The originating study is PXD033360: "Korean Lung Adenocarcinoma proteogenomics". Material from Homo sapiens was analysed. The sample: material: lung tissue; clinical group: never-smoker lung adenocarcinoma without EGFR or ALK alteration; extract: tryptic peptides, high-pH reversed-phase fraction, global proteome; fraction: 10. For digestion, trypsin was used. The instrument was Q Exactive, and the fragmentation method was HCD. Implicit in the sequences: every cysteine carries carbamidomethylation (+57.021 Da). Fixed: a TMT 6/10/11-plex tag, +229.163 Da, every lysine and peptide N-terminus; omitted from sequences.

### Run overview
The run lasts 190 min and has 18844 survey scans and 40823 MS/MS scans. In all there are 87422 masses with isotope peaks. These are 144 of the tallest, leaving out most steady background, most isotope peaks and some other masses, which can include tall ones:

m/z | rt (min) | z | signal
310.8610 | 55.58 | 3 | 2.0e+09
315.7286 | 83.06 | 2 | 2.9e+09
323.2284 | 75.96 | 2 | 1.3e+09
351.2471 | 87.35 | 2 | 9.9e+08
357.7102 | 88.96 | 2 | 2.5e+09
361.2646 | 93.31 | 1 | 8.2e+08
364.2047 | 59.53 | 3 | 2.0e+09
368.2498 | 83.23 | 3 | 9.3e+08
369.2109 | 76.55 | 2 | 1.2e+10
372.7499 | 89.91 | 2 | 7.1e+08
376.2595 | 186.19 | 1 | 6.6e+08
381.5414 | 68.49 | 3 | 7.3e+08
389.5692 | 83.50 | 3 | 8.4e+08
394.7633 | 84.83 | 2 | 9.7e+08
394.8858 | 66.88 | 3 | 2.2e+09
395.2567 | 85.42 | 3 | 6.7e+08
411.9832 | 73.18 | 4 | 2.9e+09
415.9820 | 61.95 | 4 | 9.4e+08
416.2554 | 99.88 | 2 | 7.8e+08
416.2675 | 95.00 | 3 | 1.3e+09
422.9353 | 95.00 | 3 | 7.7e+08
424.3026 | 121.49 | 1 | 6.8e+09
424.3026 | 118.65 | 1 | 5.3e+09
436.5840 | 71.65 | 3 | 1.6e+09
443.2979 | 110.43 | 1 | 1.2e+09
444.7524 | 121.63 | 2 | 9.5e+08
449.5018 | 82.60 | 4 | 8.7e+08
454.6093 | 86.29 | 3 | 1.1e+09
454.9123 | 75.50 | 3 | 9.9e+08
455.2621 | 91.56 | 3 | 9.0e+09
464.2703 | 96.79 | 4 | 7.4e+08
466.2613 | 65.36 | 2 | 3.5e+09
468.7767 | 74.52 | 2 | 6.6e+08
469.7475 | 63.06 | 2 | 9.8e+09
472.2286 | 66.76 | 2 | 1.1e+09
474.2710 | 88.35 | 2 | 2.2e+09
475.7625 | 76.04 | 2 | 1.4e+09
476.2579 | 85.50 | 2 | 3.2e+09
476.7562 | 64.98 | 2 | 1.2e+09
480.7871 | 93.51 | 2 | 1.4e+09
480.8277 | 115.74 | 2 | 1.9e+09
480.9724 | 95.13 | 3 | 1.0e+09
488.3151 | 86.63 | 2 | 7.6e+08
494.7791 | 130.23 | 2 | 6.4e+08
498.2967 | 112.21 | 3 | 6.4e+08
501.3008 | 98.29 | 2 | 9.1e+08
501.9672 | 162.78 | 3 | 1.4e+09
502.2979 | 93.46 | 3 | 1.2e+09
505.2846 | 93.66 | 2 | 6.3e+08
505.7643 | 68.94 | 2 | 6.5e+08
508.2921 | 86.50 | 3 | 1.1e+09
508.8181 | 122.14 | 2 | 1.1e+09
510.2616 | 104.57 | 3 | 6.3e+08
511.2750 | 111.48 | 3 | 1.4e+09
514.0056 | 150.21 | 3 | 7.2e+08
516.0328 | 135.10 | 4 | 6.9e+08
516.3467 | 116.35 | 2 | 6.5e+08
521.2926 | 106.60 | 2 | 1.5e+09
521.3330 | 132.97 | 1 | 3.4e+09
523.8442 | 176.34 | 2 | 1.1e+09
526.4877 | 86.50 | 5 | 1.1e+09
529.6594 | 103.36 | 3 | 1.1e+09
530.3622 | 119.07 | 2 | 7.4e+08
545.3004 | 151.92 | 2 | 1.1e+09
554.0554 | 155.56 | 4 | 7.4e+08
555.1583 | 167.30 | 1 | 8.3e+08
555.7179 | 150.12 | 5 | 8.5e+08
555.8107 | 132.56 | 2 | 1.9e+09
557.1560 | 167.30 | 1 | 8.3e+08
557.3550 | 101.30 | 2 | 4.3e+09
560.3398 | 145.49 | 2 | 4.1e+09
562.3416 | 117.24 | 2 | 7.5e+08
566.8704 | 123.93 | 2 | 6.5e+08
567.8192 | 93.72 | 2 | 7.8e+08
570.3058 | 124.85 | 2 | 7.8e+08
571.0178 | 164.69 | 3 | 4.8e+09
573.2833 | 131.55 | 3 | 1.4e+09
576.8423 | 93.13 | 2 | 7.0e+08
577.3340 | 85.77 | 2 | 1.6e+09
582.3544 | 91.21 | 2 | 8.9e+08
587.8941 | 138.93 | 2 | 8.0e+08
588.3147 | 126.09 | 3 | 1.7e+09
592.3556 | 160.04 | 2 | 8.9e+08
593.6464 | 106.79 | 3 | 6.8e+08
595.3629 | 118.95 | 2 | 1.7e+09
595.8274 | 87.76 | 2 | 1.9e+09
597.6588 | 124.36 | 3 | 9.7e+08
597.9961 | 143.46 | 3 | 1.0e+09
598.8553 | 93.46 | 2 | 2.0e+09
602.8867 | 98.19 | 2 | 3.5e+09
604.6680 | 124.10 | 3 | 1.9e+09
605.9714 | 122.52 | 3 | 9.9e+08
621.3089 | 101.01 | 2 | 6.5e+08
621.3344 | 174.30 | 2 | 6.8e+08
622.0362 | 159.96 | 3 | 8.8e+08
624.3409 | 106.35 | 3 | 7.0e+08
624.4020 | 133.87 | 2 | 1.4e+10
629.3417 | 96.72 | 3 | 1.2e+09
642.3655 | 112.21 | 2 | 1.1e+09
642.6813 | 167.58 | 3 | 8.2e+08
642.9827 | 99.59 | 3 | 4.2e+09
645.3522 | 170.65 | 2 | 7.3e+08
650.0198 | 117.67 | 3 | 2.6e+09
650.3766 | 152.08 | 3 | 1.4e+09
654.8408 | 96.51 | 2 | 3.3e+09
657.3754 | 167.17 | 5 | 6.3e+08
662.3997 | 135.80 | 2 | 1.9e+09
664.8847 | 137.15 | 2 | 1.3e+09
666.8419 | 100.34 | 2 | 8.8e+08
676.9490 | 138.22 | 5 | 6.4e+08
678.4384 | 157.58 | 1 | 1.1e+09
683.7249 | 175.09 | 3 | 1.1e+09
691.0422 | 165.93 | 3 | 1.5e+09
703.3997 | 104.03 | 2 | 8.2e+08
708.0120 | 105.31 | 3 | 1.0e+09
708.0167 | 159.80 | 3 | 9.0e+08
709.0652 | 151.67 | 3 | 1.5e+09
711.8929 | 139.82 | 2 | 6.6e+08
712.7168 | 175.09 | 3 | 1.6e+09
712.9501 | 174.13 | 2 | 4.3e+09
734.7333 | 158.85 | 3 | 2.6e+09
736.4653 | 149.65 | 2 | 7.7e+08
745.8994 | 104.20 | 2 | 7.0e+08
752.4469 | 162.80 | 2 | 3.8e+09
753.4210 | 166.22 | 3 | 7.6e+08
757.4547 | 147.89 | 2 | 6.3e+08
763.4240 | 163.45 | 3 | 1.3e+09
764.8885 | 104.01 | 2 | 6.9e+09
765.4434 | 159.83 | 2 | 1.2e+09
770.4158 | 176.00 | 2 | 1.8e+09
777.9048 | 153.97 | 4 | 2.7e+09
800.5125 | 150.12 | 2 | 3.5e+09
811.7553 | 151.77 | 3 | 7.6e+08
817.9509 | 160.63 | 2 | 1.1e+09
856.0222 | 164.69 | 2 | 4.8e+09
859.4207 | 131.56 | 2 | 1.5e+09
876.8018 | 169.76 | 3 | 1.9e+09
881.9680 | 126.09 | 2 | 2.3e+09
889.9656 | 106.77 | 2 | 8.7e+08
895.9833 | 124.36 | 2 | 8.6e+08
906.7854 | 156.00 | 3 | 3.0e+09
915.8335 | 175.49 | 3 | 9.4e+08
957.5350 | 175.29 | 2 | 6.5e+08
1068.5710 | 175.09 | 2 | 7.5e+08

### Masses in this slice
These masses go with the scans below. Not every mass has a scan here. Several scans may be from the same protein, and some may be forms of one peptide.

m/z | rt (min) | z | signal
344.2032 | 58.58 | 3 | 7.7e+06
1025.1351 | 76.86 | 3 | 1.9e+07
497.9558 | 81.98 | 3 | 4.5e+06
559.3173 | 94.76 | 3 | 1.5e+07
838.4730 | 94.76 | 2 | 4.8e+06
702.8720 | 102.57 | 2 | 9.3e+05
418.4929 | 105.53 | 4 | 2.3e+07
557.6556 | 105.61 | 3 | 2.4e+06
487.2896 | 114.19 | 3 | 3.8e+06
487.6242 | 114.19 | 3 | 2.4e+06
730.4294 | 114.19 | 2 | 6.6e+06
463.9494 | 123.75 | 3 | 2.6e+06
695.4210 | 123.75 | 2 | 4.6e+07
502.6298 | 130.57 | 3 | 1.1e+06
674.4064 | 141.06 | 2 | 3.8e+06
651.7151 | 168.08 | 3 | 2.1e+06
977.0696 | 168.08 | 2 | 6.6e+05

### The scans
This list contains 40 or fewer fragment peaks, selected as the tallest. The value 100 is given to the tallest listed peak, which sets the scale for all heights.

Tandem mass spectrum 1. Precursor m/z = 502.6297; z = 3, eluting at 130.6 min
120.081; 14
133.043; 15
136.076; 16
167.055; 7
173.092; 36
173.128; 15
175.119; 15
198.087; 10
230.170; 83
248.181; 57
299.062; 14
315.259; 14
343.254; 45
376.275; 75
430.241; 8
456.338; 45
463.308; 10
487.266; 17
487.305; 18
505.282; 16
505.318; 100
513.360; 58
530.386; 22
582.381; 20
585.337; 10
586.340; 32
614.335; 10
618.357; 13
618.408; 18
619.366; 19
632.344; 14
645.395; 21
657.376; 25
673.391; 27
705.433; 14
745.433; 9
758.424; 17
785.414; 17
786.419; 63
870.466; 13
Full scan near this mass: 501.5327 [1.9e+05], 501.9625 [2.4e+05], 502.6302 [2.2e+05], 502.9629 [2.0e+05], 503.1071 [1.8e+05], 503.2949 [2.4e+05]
Annotation: 376.275 (y1), 505.318 (y2), 618.408 (y3), 705.433 (y4), 343.254 (b1), 456.338 (b2), 513.360 (b3), 673.391 (b4), 487.305 (y2-H2O), 870.466 (b6-H2O), 315.259 (a1), 645.395 (a4), 133.043 (imm(C(cam))), 230.170 (intact tag)
Top candidate: LLGCQSIEK
Confidence: 0.99
Competing matches: -

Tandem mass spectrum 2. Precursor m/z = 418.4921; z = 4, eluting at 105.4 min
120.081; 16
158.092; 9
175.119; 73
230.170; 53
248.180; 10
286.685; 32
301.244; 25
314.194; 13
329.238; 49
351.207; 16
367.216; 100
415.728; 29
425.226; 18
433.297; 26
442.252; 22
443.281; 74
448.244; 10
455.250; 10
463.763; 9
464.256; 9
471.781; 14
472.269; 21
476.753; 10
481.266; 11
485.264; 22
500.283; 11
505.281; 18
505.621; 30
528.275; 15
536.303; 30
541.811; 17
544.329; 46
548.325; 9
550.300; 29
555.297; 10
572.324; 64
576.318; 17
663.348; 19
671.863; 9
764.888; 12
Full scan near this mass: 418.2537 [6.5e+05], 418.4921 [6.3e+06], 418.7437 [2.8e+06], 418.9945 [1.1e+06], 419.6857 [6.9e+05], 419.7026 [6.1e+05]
Annotation: 175.119 (y1), 286.685 (y4++), 351.207 (y5++), 415.728 (y6++), 367.216 (y8+++), 671.863 (y10++), 448.244 (y10+++), 329.238 (b1), 443.281 (b2), 572.324 (b3), 550.300 (b7++), 158.092 (y1-NH3), 314.194 (y2-NH3), 442.252 (y3-NH3), 485.264 (y7-NH3++), 541.811 (y8-NH3++), 663.348 (y10-NH3++), 555.297 (b3-NH3), 301.244 (a1), 544.329 (a3), 528.275 (int. ELRE), 230.170 (intact tag)
Top candidate: VNELREELQRR
Confidence: 0.99
Competing matches: -

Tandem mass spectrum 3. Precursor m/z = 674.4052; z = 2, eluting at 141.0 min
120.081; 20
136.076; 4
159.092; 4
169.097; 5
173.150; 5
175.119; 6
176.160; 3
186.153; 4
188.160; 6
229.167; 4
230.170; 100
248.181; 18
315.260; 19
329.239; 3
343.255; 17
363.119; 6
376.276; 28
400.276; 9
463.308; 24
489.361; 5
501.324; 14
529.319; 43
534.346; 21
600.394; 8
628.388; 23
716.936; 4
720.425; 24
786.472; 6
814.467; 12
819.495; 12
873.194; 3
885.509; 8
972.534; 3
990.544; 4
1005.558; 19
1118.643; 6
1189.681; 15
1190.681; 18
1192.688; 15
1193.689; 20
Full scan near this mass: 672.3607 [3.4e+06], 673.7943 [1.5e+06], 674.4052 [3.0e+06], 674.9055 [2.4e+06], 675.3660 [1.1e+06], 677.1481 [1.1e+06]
Annotation: 376.276 (y1), 463.308 (y2), 534.346 (y3), 720.425 (y4), 819.495 (y5), 1005.558 (y7), 343.255 (b1), 400.276 (b2), 529.319 (b3), 628.388 (b4), 814.467 (b5), 885.509 (b6), 972.534 (b7), 315.260 (a1), 501.324 (a3), 600.394 (a4), 786.472 (a5), 159.092 (imm(W)), 230.170 (intact tag)
Top candidate: IGEVWASK
Confidence: 0.99
Competing matches: -

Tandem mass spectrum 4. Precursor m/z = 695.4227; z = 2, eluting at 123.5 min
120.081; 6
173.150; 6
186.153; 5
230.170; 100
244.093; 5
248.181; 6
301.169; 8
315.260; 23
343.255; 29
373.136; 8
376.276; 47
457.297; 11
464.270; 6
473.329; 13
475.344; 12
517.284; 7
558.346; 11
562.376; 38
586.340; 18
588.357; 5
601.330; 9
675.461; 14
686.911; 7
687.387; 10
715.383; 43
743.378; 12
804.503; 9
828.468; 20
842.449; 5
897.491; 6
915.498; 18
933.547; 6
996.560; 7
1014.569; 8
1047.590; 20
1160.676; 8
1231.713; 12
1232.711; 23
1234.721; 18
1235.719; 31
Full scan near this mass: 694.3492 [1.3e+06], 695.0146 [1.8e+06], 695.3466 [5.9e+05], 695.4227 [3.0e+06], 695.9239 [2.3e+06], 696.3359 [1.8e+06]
Annotation: 376.276 (y1), 475.344 (y2), 562.376 (y3), 675.461 (y4), 804.503 (y5), 933.547 (y6), 1047.590 (y7), 343.255 (b1), 457.297 (b2), 586.340 (b3), 715.383 (b4), 828.468 (b5), 915.498 (b6), 1014.569 (b7), 897.491 (b6-H2O), 996.560 (b7-H2O), 315.260 (a1), 558.346 (a3), 687.387 (a4), 686.911 (precursor-NH3++), 244.093 (int. NE), 373.136 (int. NEE), 230.170 (intact tag)
Top candidate: INEEISVK
Confidence: 0.99
Competing matches: -

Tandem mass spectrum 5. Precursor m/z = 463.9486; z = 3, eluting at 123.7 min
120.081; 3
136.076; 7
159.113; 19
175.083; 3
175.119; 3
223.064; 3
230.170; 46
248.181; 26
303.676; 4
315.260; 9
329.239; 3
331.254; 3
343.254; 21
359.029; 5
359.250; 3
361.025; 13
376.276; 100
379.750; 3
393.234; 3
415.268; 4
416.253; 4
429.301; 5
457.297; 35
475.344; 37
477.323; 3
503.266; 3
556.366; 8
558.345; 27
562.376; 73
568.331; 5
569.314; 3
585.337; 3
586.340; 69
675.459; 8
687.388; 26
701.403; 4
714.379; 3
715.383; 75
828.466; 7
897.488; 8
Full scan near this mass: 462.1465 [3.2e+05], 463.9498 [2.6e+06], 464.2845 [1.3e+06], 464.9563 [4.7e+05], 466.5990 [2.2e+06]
Same neutral mass as scan 4, in a different charge state and at about the same time. Recurring here: that scan's b2, b3, b4, b5, y1, y2, y3 and y4.
Annotation: 376.276 (y1), 475.344 (y2), 562.376 (y3), 675.459 (y4), 343.254 (b1), 457.297 (b2), 586.340 (b3), 715.383 (b4), 828.466 (b5), 359.250 (y1-NH3), 568.331 (b3-H2O), 569.314 (b3-NH3), 897.488 (b6-H2O), 315.260 (a1), 429.301 (a2), 558.345 (a3), 687.388 (a4), 230.170 (intact tag)
Top candidate: INEEISVK
Confidence: 0.99
Competing matches: -

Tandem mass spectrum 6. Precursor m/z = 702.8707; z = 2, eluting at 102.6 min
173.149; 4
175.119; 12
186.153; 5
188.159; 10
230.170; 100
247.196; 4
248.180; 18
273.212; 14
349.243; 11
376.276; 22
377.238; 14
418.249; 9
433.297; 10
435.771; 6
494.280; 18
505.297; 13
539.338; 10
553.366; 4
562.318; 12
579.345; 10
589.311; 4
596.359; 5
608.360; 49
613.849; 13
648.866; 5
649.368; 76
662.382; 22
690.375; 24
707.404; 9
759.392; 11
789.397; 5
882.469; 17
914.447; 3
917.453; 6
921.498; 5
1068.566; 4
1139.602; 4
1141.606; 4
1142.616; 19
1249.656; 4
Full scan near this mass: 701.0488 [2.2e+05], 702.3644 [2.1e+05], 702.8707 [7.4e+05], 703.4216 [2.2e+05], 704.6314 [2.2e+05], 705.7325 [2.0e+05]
Annotation: none
Top candidate: unidentified

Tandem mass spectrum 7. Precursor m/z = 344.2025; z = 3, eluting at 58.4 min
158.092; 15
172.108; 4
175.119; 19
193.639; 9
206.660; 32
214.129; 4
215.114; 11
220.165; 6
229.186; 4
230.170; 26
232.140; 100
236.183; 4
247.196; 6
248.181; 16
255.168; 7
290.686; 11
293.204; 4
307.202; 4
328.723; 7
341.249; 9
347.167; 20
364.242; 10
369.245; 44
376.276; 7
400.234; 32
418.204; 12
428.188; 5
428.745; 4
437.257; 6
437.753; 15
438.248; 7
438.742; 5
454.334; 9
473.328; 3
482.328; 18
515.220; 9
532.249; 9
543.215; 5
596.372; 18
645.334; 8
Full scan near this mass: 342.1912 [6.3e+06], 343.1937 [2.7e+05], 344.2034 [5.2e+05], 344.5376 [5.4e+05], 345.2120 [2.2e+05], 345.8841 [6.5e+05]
Annotation: 175.119 (y1), 232.140 (y2), 347.167 (y3), 418.204 (y4), 532.249 (y5), 645.334 (y6), 193.639 (b1++), 307.202 (b3++), 400.234 (b5++), 428.745 (b6++), 158.092 (y1-NH3), 214.129 (y2-H2O), 215.114 (y2-NH3), 515.220 (y5-NH3), 482.328 (b2-NH3), 596.372 (b3-NH3), 230.170 (intact tag)
Top candidate: RLNADGR
Confidence: 0.99
Competing matches: -

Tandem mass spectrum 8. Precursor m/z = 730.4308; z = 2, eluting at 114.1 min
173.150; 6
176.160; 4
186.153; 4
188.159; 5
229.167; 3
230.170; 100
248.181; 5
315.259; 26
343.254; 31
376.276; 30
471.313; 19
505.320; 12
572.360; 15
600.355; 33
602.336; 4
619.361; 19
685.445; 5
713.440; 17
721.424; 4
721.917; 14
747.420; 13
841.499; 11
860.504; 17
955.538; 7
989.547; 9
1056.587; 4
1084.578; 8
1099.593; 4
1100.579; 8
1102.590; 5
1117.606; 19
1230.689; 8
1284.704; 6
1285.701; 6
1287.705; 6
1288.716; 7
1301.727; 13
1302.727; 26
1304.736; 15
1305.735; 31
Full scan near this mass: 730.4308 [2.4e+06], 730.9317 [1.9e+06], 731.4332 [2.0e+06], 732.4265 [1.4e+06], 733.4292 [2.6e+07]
Annotation: 376.276 (y1), 505.320 (y2), 619.361 (y3), 747.420 (y4), 860.504 (y5), 989.547 (y6), 1117.606 (y7), 343.254 (b1), 471.313 (b2), 600.355 (b3), 713.440 (b4), 841.499 (b5), 955.538 (b6), 1084.578 (b7), 602.336 (y3-NH3), 1099.593 (y7-H2O), 1100.579 (y7-NH3), 315.259 (a1), 572.360 (a3), 685.445 (a4), 1056.587 (a7), 721.424 (precursor-H2O++), 721.917 (precursor-NH3++), 230.170 (intact tag)
Top candidate: IQELQNEK
Confidence: 0.99
Competing matches: -

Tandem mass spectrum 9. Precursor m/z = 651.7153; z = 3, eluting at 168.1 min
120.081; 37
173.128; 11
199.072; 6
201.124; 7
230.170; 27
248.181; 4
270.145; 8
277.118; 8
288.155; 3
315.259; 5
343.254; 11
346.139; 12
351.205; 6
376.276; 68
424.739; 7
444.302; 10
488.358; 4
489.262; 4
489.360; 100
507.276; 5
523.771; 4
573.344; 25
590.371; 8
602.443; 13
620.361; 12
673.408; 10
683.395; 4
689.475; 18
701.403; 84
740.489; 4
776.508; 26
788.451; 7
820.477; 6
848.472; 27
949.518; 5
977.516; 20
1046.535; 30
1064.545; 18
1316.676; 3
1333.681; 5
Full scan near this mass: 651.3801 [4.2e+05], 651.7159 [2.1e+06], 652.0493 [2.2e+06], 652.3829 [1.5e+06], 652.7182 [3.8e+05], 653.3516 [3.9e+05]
Annotation: 376.276 (y1), 489.360 (y2), 602.443 (y3), 689.475 (y4), 776.508 (y5), 343.254 (b1), 444.302 (b2), 573.344 (b3), 701.403 (b4), 848.472 (b5), 977.516 (b6), 1064.545 (b7), 683.395 (b4-H2O), 1046.535 (b7-H2O), 1333.681 (b10-H2O), 315.259 (a1), 673.408 (a4), 820.477 (a5), 949.518 (a6), 173.128 (int. SL-CO), 201.124 (int. SL), 270.145 (int. SLS-H2O), 277.118 (int. FE), 288.155 (int. SLS), 120.081 (imm(F)), 230.170 (intact tag)
Top candidate: ITEQFESLSSILK
Confidence: 0.99
Competing matches: -

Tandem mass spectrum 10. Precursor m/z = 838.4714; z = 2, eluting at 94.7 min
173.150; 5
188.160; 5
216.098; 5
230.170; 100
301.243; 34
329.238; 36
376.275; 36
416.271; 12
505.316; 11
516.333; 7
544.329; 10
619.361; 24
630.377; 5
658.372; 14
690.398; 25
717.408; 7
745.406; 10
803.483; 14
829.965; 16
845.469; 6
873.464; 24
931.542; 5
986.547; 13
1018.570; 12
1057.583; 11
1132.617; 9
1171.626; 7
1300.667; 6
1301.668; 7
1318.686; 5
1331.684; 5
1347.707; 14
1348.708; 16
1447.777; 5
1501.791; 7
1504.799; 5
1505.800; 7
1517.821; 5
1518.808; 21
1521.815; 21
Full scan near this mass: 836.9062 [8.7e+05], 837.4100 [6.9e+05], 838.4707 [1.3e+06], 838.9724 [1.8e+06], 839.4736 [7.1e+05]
Annotation: 376.275 (y1), 505.316 (y2), 619.361 (y3), 690.398 (y4), 803.483 (y5), 931.542 (y6), 1018.570 (y7), 1132.617 (y8), 1347.707 (y10), 329.238 (b1), 416.271 (b2), 544.329 (b3), 658.372 (b4), 745.406 (b5), 873.464 (b6), 986.547 (b7), 1057.583 (b8), 1171.626 (b9), 1300.667 (b10), 301.243 (a1), 516.333 (a3), 630.377 (a4), 717.408 (a5), 845.469 (a6), 829.965 (precursor-NH3++), 216.098 (int. SQ), 230.170 (intact tag), 1301.668 (b10 isotope), 1348.708 (y10 isotope)
Top candidate: VSQNSQLANEK
Confidence: 0.99
Competing matches: -

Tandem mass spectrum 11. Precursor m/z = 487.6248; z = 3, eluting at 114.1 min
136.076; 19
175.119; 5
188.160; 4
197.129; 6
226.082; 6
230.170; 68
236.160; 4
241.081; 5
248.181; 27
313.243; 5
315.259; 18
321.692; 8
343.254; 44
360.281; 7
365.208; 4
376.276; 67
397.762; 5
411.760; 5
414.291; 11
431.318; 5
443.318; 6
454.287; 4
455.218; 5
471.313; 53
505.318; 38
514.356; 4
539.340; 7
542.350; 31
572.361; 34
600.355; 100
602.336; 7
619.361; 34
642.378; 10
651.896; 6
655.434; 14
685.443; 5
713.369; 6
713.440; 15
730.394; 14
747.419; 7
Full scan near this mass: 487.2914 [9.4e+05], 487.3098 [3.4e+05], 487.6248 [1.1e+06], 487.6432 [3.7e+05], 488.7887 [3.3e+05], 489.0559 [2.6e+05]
Annotation: 376.276 (y1), 505.318 (y2), 619.361 (y3), 747.419 (y4), 343.254 (b1), 471.313 (b2), 600.355 (b3), 713.440 (b4), 602.336 (y3-NH3), 730.394 (y4-NH3), 365.208 (y4-H2O++), 454.287 (b2-NH3), 315.259 (a1), 443.318 (a2), 572.361 (a3), 685.443 (a4), 230.170 (intact tag)
Top candidate: IQELQNEK via the M+1 peak
Confidence: 0.99
Competing matches: -

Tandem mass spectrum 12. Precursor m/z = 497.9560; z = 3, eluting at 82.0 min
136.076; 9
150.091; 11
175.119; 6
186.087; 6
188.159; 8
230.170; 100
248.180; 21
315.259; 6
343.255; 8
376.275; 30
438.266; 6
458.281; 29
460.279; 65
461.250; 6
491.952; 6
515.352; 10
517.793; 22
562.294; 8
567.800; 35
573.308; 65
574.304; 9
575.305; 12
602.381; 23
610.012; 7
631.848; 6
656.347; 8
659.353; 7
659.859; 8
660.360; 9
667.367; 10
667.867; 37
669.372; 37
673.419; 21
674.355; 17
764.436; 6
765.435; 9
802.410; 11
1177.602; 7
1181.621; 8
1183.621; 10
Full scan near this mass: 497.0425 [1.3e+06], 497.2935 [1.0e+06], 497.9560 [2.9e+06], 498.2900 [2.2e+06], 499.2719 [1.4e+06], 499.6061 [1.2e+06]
Annotation: 376.275 (y1), 460.279 (y6++), 517.793 (y7++), 575.305 (y8++), 343.255 (b1), 458.281 (b2), 573.308 (b3), 674.355 (b4), 802.410 (b5), 515.352 (y2-NH3), 602.381 (y3-NH3), 673.419 (y4-NH3), 656.347 (b4-H2O), 315.259 (a1), 491.952 (precursor-H2O+++), 230.170 (intact tag)
Top candidate: LDDTQASRK
Confidence: 0.99
Competing matches: -

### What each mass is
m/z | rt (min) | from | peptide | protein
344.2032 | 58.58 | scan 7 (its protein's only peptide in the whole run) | RLNADGR | DNAJB4 (rests on one peptide)
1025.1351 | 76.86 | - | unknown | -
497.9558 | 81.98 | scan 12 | LDDTQASRK | THOC1
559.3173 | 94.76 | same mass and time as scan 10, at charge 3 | VSQNSQLANEK | ROCK1
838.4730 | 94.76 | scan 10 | VSQNSQLANEK | ROCK1
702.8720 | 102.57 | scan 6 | unknown | -
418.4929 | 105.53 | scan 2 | VNELREELQRR | HNRNPUL1
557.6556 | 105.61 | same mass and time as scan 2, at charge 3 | VNELREELQRR | HNRNPUL1
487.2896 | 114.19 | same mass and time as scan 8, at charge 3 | IQELQNEK | ROCK1
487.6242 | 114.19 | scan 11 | IQELQNEK via the M+1 peak | ROCK1
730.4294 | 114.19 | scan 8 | IQELQNEK | ROCK1
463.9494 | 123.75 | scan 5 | INEEISVK | HNRNPUL1
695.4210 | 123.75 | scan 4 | INEEISVK | HNRNPUL1
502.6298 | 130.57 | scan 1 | LLGCQSIEK | AHCTF1
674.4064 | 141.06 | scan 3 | IGEVWASK | AHCTF1
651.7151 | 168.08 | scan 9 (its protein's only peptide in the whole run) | ITEQFESLSSILK | SNX13 (rests on one peptide)
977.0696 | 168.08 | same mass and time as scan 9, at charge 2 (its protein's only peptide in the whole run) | ITEQFESLSSILK | SNX13 (rests on one peptide)

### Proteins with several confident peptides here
- Scans 1 and 3: 2 peptides of Protein ELYS (AHCTF1, Q8WYP5). These scans cover residues 351-359 and 1062-1069 of its 2266 residues.
- Scans 2, 4 and 5: 2 peptides of Heterogeneous nuclear ribonucleoprotein U-like protein 1 (HNRNPUL1, Q9BUJ2). These scans cover residues 8-18 and 263-270 of its 856 residues.
- Scans 8, 10 and 11: 2 peptides of Rho-associated protein kinase 1 (ROCK1, Q13464). These scans cover residues 529-539 and 878-885 of its 1354 residues.